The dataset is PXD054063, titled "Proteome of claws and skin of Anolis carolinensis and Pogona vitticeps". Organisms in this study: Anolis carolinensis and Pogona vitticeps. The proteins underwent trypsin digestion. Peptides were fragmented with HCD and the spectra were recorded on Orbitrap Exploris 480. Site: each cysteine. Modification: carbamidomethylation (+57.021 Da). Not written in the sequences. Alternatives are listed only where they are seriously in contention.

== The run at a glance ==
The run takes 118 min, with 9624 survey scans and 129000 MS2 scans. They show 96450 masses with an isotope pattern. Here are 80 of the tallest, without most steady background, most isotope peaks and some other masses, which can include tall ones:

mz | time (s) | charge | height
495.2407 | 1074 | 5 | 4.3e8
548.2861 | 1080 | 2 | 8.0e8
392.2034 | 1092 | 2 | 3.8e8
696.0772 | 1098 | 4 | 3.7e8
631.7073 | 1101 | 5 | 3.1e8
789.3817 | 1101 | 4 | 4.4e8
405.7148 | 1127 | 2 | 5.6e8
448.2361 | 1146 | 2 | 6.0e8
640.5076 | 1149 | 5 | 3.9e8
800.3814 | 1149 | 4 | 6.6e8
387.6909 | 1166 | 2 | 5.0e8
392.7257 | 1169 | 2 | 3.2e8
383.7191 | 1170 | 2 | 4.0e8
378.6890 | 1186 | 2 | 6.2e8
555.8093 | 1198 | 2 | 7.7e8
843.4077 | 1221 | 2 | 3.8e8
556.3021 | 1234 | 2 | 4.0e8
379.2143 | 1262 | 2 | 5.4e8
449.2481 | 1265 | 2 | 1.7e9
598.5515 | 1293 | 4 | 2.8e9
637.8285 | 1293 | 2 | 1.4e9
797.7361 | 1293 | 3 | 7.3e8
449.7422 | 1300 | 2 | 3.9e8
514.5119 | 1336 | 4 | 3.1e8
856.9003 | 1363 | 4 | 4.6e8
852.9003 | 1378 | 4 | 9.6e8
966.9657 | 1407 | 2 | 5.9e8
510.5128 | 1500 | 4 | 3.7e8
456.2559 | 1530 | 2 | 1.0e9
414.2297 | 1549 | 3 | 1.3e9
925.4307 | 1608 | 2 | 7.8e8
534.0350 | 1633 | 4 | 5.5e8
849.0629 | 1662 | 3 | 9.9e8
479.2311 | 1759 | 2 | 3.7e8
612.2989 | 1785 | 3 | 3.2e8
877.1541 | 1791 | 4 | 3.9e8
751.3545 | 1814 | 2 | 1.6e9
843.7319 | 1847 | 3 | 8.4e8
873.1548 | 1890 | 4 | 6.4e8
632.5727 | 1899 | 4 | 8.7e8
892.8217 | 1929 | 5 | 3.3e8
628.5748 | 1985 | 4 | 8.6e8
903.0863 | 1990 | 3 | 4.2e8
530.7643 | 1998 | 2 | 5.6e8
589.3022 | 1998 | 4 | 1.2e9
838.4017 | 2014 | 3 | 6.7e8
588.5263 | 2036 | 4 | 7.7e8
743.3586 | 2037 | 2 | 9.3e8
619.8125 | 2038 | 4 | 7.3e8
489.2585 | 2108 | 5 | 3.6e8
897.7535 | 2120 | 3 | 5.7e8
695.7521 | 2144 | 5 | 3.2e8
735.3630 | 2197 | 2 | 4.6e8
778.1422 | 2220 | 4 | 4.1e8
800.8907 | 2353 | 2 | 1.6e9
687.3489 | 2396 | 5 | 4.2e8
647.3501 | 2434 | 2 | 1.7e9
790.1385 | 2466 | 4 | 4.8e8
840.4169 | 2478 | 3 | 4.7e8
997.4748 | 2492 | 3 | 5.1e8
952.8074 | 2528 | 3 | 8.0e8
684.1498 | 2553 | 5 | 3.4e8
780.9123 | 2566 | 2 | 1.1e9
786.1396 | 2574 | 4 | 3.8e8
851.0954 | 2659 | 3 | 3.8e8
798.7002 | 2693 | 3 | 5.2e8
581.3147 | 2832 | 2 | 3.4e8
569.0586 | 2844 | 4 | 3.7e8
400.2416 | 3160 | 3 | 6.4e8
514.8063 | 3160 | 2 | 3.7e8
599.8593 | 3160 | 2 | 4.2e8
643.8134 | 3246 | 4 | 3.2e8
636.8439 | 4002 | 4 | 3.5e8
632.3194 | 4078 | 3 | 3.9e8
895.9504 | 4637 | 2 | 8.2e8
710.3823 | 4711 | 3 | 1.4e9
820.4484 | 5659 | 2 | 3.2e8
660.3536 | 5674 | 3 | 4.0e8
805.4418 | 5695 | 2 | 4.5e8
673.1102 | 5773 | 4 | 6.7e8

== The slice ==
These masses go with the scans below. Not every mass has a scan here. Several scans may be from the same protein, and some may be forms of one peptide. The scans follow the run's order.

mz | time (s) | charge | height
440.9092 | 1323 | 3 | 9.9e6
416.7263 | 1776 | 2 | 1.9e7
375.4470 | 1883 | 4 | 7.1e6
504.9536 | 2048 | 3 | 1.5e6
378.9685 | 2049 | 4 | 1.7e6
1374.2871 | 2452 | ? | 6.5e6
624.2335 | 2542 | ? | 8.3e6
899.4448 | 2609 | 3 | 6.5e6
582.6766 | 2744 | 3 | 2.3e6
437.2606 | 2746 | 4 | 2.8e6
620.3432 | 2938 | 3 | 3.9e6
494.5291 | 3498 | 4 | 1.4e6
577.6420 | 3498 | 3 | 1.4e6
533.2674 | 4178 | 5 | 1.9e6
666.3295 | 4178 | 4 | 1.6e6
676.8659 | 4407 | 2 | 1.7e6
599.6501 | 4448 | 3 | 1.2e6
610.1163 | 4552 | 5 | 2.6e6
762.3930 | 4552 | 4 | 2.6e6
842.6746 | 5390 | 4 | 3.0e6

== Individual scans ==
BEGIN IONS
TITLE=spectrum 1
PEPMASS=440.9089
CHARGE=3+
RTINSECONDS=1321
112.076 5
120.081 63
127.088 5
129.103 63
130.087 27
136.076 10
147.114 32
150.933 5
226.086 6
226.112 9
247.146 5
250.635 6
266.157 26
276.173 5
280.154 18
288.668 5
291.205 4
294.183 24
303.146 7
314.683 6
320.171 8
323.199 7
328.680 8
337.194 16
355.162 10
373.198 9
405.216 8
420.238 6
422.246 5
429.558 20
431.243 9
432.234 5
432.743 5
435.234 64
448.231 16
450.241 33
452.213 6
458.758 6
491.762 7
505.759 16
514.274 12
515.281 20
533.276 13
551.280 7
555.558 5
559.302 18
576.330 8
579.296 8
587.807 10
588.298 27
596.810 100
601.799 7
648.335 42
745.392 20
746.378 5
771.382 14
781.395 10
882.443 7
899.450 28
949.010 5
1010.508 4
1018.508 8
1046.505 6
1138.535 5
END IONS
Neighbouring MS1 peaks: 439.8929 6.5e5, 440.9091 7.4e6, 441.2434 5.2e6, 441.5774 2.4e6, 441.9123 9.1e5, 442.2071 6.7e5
Top hit: KYRQPPEQFK (confident, 99%)
Peak annotations: Imm-F = 120.081 | y1-18 = 129.103 | y1-17 = 130.087 | Imm-Y = 136.076 | y1 = 147.114 | y2-18 = 276.173 | b4-17(2+) = 280.154 | b4(2+) = 288.668 | y2 = 294.183 | int YR = 320.171 | b5-17(2+) = 328.680 | b5(2+) = 337.194 | int PEQ = 355.162 | y6(2+) = 373.198 | y3-17 = 405.216 | y3 = 422.246 | b3-17 = 431.243 | prec-17(3+) = 435.234 | int YRQ = 448.231 | b7(2+) = 450.241 | int QPPE = 452.213 | b8-17(2+) = 505.759 | b8(2+) = 514.274 | y8(2+) = 515.281 | y4-18 = 533.276 | y4 = 551.280 | b4-17 = 559.302 | b4 = 576.330 | b9-17(2+) = 579.296 | b9(2+) = 587.807 | y9-17(2+) = 588.298 | y9(2+) = 596.810 | y5 = 648.335 | y6 = 745.392 | b7-17 = 882.443 | b8-17 = 1010.508

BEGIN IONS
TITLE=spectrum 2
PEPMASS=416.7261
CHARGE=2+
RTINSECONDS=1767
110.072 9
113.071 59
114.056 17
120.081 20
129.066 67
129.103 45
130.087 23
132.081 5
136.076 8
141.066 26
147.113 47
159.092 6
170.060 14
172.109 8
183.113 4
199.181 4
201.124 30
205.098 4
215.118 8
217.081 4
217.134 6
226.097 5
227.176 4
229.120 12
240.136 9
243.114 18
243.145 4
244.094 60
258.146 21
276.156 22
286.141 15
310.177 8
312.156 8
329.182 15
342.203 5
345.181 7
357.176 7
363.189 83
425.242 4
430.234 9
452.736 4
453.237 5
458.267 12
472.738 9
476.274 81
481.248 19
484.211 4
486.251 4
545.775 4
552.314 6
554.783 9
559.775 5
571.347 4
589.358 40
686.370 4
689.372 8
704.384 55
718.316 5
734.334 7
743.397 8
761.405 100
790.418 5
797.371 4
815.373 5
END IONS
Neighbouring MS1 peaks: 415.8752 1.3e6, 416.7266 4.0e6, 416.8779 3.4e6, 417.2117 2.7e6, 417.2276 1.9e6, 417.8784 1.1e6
Top hit: AGDILSEK (confident, 99%)
Peak annotations: b2 = 129.066 | y1-18 = 129.103 | y1-17 = 130.087 | y1 = 147.113 | int LS-18 = 183.113 | int IL-28 = 199.181 | int LS = 201.124 | int SE = 217.081 | int IL = 227.176 | int DI = 229.120 | b3 = 244.094 | y2-18 = 258.146 | y2 = 276.156 | int GDI = 286.141 | a4 = 329.182 | int DIL = 342.203 | y3-18 = 345.181 | b4 = 357.176 | y3 = 363.189 | y4-18 = 458.267 | y4 = 476.274 | y5-18 = 571.347 | y5 = 589.358 | y6-18 = 686.370 | y6 = 704.384 | y7-18 = 743.397 | y7 = 761.405

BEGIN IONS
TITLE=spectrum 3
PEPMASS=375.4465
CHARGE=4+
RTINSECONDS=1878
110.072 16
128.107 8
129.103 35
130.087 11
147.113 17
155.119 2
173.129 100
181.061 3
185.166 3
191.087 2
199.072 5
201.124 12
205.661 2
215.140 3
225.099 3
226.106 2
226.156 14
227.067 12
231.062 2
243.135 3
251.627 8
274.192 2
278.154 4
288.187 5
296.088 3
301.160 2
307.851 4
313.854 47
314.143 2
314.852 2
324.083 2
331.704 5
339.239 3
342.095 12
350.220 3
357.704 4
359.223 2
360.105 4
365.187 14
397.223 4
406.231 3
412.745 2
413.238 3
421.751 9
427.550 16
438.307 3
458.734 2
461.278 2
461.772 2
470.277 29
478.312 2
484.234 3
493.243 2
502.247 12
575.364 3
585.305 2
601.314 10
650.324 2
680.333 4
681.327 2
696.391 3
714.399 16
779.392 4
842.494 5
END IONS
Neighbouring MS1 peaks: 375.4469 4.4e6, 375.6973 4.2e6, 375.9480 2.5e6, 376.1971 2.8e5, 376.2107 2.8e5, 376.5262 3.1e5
Top hit: SIEDDPKLVHSMK (confident, 99%)
Peak annotations: Imm-H = 110.072 | y1-18 = 129.103 | y1-17 = 130.087 | y1 = 147.113 | a2 = 173.129 | b2 = 201.124 | int IE-28 = 215.140 | int HS = 225.099 | int PK = 226.156 | int DD = 231.062 | int IE = 243.135 | y4(2+) = 251.627 | y2 = 278.154 | y5(2+) = 301.160 | y8(3+) = 313.854 | int PKL = 339.239 | int EDD-18 = 342.095 | int LVH = 350.220 | y6(2+) = 357.704 | int EDD = 360.105 | y3 = 365.187 | y7-18(2+) = 412.745 | y7-17(2+) = 413.238 | y7(2+) = 421.751 | int PKLV = 438.307 | y8(2+) = 470.277 | int KLVH = 478.312 | y4-18 = 484.234 | y4 = 502.247 | y10(2+) = 585.305 | y5 = 601.314 | y6-18 = 696.391 | y6 = 714.399 | y7 = 842.494

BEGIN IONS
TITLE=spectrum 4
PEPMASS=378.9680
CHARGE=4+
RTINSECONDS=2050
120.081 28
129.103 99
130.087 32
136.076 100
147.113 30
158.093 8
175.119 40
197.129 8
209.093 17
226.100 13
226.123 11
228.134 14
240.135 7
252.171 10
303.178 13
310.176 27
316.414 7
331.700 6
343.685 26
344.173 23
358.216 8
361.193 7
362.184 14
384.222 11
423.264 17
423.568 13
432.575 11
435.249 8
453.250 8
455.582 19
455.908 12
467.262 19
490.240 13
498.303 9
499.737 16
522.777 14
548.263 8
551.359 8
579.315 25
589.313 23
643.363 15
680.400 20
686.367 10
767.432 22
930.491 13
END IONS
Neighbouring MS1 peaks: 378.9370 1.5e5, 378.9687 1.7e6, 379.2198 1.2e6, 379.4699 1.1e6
Top hit: LNKLNYSEKLYK (confident, 99%)
Peak annotations: y1-18 = 129.103 | y1-17 = 130.087 | Imm-Y = 136.076 | y1 = 147.113 | b2 = 228.134 | y2 = 310.176 | y5-18(2+) = 331.700 | y6(2+) = 384.222 | y3 = 423.264 | y11(3+) = 467.262 | y8(2+) = 522.777 | y4 = 551.359 | y9(2+) = 579.315 | y10(2+) = 643.363 | y5 = 680.400 | y6 = 767.432 | y7 = 930.491

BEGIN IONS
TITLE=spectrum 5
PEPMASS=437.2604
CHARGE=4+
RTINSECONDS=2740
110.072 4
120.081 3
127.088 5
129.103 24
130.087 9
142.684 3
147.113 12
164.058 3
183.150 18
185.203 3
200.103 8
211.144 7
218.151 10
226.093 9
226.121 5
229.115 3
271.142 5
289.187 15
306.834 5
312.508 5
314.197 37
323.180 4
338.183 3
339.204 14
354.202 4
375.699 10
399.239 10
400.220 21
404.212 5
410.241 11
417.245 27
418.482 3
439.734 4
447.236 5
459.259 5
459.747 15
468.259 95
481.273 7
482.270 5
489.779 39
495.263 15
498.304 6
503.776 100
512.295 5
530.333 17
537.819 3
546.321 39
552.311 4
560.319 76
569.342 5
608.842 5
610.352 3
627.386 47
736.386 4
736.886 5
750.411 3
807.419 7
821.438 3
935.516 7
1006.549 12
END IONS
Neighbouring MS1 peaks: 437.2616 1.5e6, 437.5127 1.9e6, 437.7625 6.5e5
Top hit: KGHDLRIDAIPIQAAK (confident, 99%)
Peak annotations: Imm-H = 110.072 | y1-18 = 129.103 | y1-17 = 130.087 | y1 = 147.113 | int IP-28 = 183.150 | int QA = 200.103 | int IP = 211.144 | y2 = 218.151 | int QAA = 271.142 | y3 = 289.187 | b8(3+) = 312.508 | y6(2+) = 314.197 | b3 = 323.180 | int PIQ = 339.204 | b6(2+) = 354.202 | y11(3+) = 399.239 | y4-17 = 400.220 | int PIQA = 410.241 | y4 = 417.245 | b8-18(2+) = 459.259 | b8-17(2+) = 459.747 | b8(2+) = 468.259 | b9-17(2+) = 495.263 | int DLRI = 498.304 | b9(2+) = 503.776 | y5 = 530.333 | b10(2+) = 560.319 | b11(2+) = 608.842 | y6-17 = 610.352 | y6 = 627.386 | b8 = 935.516 | b9 = 1006.549

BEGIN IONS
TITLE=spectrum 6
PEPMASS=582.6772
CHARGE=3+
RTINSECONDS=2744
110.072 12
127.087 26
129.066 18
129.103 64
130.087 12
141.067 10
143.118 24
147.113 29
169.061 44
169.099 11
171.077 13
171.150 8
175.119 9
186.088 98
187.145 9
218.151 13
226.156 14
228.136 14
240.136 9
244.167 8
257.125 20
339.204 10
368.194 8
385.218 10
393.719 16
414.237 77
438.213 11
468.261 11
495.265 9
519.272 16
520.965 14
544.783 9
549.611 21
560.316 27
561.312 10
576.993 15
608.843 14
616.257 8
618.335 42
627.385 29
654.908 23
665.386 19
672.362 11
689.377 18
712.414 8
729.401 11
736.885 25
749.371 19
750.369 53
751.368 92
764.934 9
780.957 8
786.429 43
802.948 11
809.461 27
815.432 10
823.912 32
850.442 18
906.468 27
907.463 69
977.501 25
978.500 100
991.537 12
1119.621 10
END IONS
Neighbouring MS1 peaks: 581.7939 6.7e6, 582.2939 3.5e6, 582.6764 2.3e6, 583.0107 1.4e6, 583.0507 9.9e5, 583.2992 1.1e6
Same neutral mass as scan 5, at another charge and at about the same time. Shared peaks include that scan's b8(2+), b10(2+), b11(2+), y1, y2 and y6.
Top hit: KGHDLRIDAIPIQAAK (confident, 99%)
Peak annotations: Imm-H = 110.072 | y1-18 = 129.103 | y1-17 = 130.087 | y1 = 147.113 | b2-17 = 169.099 | y2 = 218.151 | int PIQ = 339.204 | int DLR = 385.218 | b4 = 438.213 | b8(2+) = 468.261 | b9-17(2+) = 495.265 | y14(3+) = 520.965 | b10(2+) = 560.316 | prec-17(3+) = 576.993 | b11(2+) = 608.843 | y6 = 627.385 | y12(2+) = 654.908 | b12(2+) = 665.386 | b6-18 = 689.377 | y13(2+) = 712.414 | b13(2+) = 729.401 | b14(2+) = 764.934 | y14(2+) = 780.957 | y15(2+) = 809.461 | b10 = 1119.621

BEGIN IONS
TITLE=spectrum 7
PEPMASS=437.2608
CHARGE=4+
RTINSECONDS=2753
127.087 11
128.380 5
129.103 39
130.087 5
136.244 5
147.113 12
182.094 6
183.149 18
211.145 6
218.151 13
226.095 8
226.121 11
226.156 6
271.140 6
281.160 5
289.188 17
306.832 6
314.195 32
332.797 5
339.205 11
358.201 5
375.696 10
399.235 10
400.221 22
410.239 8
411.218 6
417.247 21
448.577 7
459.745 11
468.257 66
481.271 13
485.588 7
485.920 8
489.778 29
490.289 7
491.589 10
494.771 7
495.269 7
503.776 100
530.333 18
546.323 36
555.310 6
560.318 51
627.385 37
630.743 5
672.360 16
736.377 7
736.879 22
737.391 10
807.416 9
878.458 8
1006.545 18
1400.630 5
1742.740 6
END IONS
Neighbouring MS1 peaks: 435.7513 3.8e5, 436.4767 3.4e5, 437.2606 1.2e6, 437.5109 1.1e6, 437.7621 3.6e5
The same precursor as scan 5 and at about the same time. The peaks in common include that scan's b10(2+), y1, y2, y3, y4, y5, y6 and y6(2+).
Top hit: KGHDLRIDAIPIQAAK (confident, 99%)
Peak annotations: y1-18 = 129.103 | y1-17 = 130.087 | y1 = 147.113 | int IP-28 = 183.149 | int IP = 211.145 | y2 = 218.151 | int QAA = 271.140 | y3 = 289.188 | y6(2+) = 314.195 | int PIQ = 339.205 | y4-18 = 399.235 | y4-17 = 400.221 | int PIQA = 410.239 | y4 = 417.247 | b8-17(2+) = 459.745 | b8(2+) = 468.257 | b9-18(2+) = 494.771 | b9-18(2+) M+1 = 495.269 | b9(2+) = 503.776 | y5 = 530.333 | b10(2+) = 560.318 | y6 = 627.385 | b9 = 1006.545

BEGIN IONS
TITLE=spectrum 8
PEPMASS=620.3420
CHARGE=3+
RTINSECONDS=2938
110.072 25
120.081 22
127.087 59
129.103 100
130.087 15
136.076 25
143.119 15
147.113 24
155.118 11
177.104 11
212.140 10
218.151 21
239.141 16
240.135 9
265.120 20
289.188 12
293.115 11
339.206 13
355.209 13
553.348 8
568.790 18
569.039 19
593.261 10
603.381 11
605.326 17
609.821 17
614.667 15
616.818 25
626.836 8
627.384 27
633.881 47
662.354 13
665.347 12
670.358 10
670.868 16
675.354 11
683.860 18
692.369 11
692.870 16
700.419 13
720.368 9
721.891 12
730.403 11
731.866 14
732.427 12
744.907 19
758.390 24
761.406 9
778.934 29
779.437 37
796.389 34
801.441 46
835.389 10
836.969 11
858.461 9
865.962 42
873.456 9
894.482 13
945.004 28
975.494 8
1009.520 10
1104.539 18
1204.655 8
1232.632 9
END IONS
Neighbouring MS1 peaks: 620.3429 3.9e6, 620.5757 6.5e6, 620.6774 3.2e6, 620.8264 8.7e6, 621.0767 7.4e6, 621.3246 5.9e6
Top hit: KEGYDLRADAIPIQAAK (confident, 99%)
Peak annotations: y1-18 = 129.103 | y1-17 = 130.087 | Imm-Y = 136.076 | y1 = 147.113 | y2 = 218.151 | b2-18 = 240.135 | y3 = 289.188 | int PIQ = 339.206 | b5 = 593.261 | prec-17(3+) = 614.667 | b11(2+) = 616.818 | y6 = 627.384 | y12(2+) = 633.881 | b12(2+) = 665.347 | b13(2+) = 721.891 | y15(2+) = 801.441 | y16(2+) = 865.962 | b11 = 1232.632

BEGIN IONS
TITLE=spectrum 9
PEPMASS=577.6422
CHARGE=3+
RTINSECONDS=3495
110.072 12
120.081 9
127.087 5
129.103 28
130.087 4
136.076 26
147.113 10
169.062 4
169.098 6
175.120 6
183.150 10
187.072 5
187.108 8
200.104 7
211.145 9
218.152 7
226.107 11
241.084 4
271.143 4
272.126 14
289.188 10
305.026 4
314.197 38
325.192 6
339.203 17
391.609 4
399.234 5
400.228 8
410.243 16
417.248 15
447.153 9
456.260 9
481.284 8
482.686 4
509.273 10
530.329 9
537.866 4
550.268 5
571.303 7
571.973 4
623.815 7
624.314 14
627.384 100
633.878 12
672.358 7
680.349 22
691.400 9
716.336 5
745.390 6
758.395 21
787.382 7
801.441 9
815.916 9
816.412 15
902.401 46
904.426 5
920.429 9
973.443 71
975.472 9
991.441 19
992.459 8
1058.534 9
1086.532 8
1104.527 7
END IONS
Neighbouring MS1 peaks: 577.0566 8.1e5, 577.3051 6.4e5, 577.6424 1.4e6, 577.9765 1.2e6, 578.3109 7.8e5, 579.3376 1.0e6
Relative to scan 8, the neutral mass is about 128.10 Da lighter. The peaks in common include scan 8's y1, y2, y3, y6, y12(2+) and y15(2+). Shifted by that mass: scan 8's b11 to 1104.527 (b10 here).
Top hit: EGYDLRADAIPIQAAK (confident, 99%)
Peak annotations: y1-18 = 129.103 | y1-17 = 130.087 | Imm-Y = 136.076 | y1 = 147.113 | b2-18 = 169.062 | int IP-28 = 183.150 | b2 = 187.072 | int QA = 200.104 | int IP = 211.145 | y2 = 218.152 | int QAA = 271.143 | y3 = 289.188 | y6(2+) = 314.197 | int PIQ = 339.203 | y4-18 = 399.234 | int PIQA = 410.243 | y4 = 417.248 | b4-18 = 447.153 | int DLRA = 456.260 | y5 = 530.329 | prec-17(3+) = 571.973 | y6 = 627.384 | y12(2+) = 633.878 | y13(2+) = 691.400 | b6-18 = 716.336 | b7-18 = 787.382 | y15(2+) = 801.441 | b8-18 = 902.401 | b8 = 920.429 | b9-18 = 973.443 | b9 = 991.441 | b10-18 = 1086.532 | b10 = 1104.527

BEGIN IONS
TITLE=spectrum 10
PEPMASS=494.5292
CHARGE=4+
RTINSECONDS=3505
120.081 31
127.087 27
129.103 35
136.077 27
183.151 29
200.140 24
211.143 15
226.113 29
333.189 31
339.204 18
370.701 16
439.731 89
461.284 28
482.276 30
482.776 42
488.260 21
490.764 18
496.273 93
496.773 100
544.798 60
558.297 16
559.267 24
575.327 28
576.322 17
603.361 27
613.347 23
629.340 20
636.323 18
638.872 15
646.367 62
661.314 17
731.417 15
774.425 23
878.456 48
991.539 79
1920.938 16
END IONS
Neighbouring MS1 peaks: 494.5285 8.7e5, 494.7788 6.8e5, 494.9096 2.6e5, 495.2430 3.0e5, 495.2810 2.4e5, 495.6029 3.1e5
Top hit: GHDLRIDAIPIQAAK[Carbamyl]ASR (doubtful, 35%)
Peak annotations: int IP-28 = 183.151 | int IP = 211.143 | y3 = 333.189 | int PIQ = 339.204 | b8(2+) = 439.731 | b9(2+) = 496.273 | b9(2+) M+1 = 496.773 | b10(2+) = 544.798 | y5-17 = 558.297 | y5 = 575.327 | y6-17 = 629.340 | y6 = 646.367 | y7 = 774.425 | b8 = 878.456 | b9 = 991.539

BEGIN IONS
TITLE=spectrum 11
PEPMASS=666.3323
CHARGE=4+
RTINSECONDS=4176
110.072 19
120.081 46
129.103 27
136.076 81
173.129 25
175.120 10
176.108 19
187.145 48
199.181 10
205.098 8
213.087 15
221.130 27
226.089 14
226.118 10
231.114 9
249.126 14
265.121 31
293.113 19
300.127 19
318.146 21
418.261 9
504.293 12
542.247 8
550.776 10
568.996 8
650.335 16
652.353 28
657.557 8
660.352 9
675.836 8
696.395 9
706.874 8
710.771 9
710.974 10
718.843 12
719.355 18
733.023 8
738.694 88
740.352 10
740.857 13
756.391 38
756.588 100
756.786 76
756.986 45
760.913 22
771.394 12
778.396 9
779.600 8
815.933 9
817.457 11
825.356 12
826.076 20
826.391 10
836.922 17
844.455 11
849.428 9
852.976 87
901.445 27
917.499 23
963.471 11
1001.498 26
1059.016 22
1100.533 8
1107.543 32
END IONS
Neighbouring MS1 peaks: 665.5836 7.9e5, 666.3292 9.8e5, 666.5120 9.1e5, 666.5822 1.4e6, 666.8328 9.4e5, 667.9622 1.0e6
Top hit: FTSIPDSLEMELAKHNAETMNKR (confident, 99%)
Peak annotations: Imm-H = 110.072 | Imm-F = 120.081 | y1 = 175.120 | a2 = 221.130 | b2-18 = 231.114 | b2 = 249.126 | b3-18 = 318.146 | y9-17(2+) = 542.247 | y9(2+) = 550.776 | y11(2+) = 650.335 | y12(2+) = 706.874 | y19(3+) = 738.694 | y13(2+) = 771.394 | y6 = 778.396 | y14(2+) = 836.922 | y7 = 849.428 | y15(2+) = 901.445 | y8 = 963.471 | y17(2+) = 1001.498 | y18(2+) = 1059.016 | y9 = 1100.533 | y19(2+) = 1107.543

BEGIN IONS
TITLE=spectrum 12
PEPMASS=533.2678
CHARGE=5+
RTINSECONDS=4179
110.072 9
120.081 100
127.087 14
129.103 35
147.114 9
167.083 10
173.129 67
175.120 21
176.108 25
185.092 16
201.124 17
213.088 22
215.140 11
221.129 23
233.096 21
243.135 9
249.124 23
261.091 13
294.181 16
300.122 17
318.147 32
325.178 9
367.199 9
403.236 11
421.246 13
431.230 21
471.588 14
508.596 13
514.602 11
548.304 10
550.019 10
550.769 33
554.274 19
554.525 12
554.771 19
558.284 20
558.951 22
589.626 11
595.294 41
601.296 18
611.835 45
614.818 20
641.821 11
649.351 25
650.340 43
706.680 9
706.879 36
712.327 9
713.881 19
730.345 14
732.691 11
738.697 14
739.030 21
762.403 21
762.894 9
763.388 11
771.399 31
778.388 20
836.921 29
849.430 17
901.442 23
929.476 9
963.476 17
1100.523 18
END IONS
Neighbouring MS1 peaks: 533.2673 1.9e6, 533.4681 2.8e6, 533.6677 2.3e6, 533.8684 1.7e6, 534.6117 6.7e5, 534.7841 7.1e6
The same neutral mass as scan 11, in a different charge state and at about the same time. The peaks in common include that scan's y9, y9(2+), y11(2+), y12(2+), y13(2+), y14(2+), y15(2+) and y19(3+).
Top hit: FTSIPDSLEMELAKHNAETMNKR (confident, 99%)
Peak annotations: Imm-H = 110.072 | Imm-F = 120.081 | int SI-28 = 173.129 | y1 = 175.120 | int PD-28 = 185.092 | int SI = 201.124 | int PD = 213.088 | int LE-28 = 215.140 | a2 = 221.129 | int TM = 233.096 | int LE = 243.135 | b2 = 249.124 | int EM = 261.091 | int PDS = 300.122 | b3-18 = 318.147 | y5(2+) = 325.178 | b4-18 = 431.230 | y12(3+) = 471.588 | y13(3+) = 514.602 | y4 = 548.304 | y9(2+) = 550.769 | y14(3+) = 558.284 | y15(3+) = 601.296 | y10(2+) = 614.818 | y11-17(2+) = 641.821 | y5 = 649.351 | y11(2+) = 650.340 | y12(2+) = 706.879 | b7-18 = 730.345 | y19(3+) = 738.697 | y19(3+) M+1 = 739.030 | y13-18(2+) = 762.403 | y13-17(2+) = 762.894 | y13(2+) = 771.399 | y6 = 778.388 | y14(2+) = 836.921 | y7 = 849.430 | y15(2+) = 901.442 | y8 = 963.476 | y9 = 1100.523

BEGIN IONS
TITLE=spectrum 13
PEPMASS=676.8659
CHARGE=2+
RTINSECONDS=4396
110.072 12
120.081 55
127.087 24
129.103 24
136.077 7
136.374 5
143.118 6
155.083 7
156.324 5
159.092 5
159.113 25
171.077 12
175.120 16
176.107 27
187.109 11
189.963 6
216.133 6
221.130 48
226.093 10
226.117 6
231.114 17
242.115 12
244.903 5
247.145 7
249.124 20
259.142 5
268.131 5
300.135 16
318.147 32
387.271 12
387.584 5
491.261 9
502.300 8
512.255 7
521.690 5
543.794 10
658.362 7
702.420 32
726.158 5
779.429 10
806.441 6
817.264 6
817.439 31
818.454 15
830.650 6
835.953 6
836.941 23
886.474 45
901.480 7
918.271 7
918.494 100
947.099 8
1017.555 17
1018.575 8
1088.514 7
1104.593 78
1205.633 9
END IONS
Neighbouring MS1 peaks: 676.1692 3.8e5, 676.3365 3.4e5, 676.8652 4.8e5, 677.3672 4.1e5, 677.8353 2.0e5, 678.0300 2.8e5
Top hit: FTSVTDSLDLVR (fairly confident, 90%)
Peak annotations: Imm-F = 120.081 | int SV-28 = 159.113 | y1 = 175.120 | int SV = 187.109 | a2 = 221.130 | b2-18 = 231.114 | b2 = 249.124 | b3-18 = 318.147 | y3 = 387.271 | y4 = 502.300 | y10-18(2+) = 543.794 | y6 = 702.420 | y7 = 817.439 | y8-17 = 901.480 | y8 = 918.494 | y9 = 1017.555 | y10 = 1104.593 | y11 = 1205.633

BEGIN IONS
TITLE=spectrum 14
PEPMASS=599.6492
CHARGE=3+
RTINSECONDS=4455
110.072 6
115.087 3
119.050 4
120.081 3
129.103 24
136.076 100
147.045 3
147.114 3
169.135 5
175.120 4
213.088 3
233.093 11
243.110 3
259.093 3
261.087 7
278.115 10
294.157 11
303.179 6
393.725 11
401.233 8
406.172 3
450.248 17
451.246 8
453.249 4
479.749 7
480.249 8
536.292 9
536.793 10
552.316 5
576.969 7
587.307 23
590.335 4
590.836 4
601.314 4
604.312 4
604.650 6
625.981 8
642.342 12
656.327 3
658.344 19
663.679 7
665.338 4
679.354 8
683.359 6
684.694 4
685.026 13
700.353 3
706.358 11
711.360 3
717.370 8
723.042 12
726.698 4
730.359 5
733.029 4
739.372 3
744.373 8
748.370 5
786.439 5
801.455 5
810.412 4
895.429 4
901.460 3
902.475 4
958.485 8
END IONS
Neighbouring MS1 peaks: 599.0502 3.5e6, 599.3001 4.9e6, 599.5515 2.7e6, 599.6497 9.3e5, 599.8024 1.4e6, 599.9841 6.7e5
Top hit: TTIHVMPDTPEIMLAK (fairly confident, 90%)
Peak annotations: Imm-H = 110.072 | y1-18 = 129.103 | y1 = 147.114 | y7(2+) = 401.233 | b4 = 453.249 | b5 = 552.316 | b6 = 683.359 | y7 = 801.455 | b8 = 895.429

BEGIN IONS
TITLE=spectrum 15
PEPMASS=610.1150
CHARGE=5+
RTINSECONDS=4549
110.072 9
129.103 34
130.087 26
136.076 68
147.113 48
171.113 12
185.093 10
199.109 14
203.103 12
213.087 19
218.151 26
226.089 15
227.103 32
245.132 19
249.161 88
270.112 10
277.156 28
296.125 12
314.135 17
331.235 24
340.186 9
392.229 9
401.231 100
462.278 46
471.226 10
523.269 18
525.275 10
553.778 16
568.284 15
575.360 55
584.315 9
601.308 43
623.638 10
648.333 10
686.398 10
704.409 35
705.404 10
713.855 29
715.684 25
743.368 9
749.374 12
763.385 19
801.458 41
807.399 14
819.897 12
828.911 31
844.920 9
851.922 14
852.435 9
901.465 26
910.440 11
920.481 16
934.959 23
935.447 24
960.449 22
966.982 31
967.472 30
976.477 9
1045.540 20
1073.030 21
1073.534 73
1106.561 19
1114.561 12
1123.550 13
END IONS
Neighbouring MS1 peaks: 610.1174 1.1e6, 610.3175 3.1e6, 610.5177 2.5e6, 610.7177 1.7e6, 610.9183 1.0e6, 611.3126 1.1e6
Relative to scan 14, the neutral mass is about 1249.61 Da heavier. The peaks in common include that scan's y1, y7 and y7(2+).
Top hit: LYTEAWDKDKTTIHVMPDTPEIMLAK (fairly confident, 90%)
Peak annotations: Imm-H = 110.072 | y1-18 = 129.103 | y1-17 = 130.087 | Imm-Y = 136.076 | y1 = 147.113 | int TP-28 = 171.113 | int PD-28 = 185.093 | int TP = 199.109 | int TT = 203.103 | int PD = 213.087 | y2 = 218.151 | int PE = 227.103 | int IM = 245.132 | a2 = 249.161 | b2 = 277.156 | int PDT-18 = 296.125 | int PDT = 314.135 | y3 = 331.235 | int PEI = 340.186 | y7-18(2+) = 392.229 | y7(2+) = 401.231 | y4 = 462.278 | int PEIM = 471.226 | b14(3+) = 568.284 | y5 = 575.360 | int PEIML = 584.315 | b15(3+) = 601.308 | y6-18 = 686.398 | y6 = 704.409 | b18(3+) = 715.684 | b19(3+) = 749.374 | y7 = 801.458 | b14(2+) = 851.922 | b15(2+) = 901.465 | b16(2+) = 966.982 | b25(3+) = 967.472 | b18(2+) = 1073.030 | b19(2+) = 1123.550

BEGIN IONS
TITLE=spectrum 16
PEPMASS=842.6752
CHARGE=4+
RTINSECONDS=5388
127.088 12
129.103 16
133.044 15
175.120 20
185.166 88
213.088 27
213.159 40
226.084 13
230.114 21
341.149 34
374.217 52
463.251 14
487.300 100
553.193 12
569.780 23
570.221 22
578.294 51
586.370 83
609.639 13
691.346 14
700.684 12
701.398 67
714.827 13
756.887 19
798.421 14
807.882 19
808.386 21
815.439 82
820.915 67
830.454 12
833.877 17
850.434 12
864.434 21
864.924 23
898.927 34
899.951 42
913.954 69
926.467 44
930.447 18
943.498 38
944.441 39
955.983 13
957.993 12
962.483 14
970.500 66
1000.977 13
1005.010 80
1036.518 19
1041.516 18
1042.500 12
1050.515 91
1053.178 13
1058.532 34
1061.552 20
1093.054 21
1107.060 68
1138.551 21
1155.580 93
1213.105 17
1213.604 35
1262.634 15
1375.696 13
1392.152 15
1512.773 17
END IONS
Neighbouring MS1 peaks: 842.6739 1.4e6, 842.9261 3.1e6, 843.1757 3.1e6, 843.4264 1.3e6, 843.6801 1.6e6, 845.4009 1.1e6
Top hit: LVSDIDYRHYLHQWICLPDQNDVIQAR (confident, 99%)
Peak annotations: Imm-C(cam) = 133.044 | y1 = 175.120 | a2 = 185.166 | int PD = 213.088 | b2 = 213.159 | int PDQ = 341.149 | y3 = 374.217 | y8-18(2+) = 463.251 | y4 = 487.300 | y10-17(2+) = 569.780 | int PDQND = 570.221 | y10(2+) = 578.294 | y5 = 586.370 | b14(3+) = 609.639 | b16(3+) = 700.684 | y6 = 701.398 | b12(2+) = 756.887 | y7-17 = 798.421 | y7 = 815.439 | b13(2+) = 820.915 | y14(2+) = 864.434 | b14(2+) = 913.954 | y8-17 = 926.467 | y8 = 943.498 | b15(2+) = 970.500 | b25(3+) = 1041.516 | b16(2+) = 1050.515 | y9 = 1058.532 | b17(2+) = 1107.060 | y10-17 = 1138.551 | y10 = 1155.580 | b19(2+) = 1213.105 | b19(2+) M+1 = 1213.604 | b10 = 1262.634 | b11 = 1375.696 | b12 = 1512.773

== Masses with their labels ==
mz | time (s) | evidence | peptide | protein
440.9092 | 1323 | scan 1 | KYRQPPEQFK | NEB
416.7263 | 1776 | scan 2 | AGDILSEK | NEB
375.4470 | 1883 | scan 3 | SIEDDPKLVHSMK | NEB
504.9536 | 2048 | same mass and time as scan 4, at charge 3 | LNKLNYSEKLYK | NEB
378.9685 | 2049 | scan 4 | LNKLNYSEKLYK | NEB
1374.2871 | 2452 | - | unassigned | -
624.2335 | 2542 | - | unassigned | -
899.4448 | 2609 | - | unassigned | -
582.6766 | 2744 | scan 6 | KGHDLRIDAIPIQAAK | NEB
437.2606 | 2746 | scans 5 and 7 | KGHDLRIDAIPIQAAK | NEB
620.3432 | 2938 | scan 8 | KEGYDLRADAIPIQAAK | NEB
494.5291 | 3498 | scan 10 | GHDLRIDAIPIQAAK[Carbamyl]ASR (only a guess) | NEB, if the peptide is right
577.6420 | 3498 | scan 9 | EGYDLRADAIPIQAAK | NEB
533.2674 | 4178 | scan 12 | FTSIPDSLEMELAKHNAETMNKR | NEB
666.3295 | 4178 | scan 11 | FTSIPDSLEMELAKHNAETMNKR | NEB
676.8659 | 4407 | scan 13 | FTSVTDSLDLVR | NEB
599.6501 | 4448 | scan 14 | TTIHVMPDTPEIMLAK | NEB
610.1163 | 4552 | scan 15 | LYTEAWDKDKTTIHVMPDTPEIMLAK | NEB
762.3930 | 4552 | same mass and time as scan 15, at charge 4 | LYTEAWDKDKTTIHVMPDTPEIMLAK | NEB
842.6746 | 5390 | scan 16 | LVSDIDYRHYLHQWICLPDQNDVIQAR | NEB

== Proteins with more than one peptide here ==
- Scans 1, 2, 3, 4, 5, 6, 7, 8, 9, 11, 12, 13, 14, 15 and 16: 12 peptides of Nebulin isoform X1 (NEB, A0ABM5F1Q5). These scans cover residues 2938-2949, 3007-3022, 3049-3061, 3100-3126, 3163-3241 and 3249-3265 of its 7282 residues. Scan 10 may belong here too.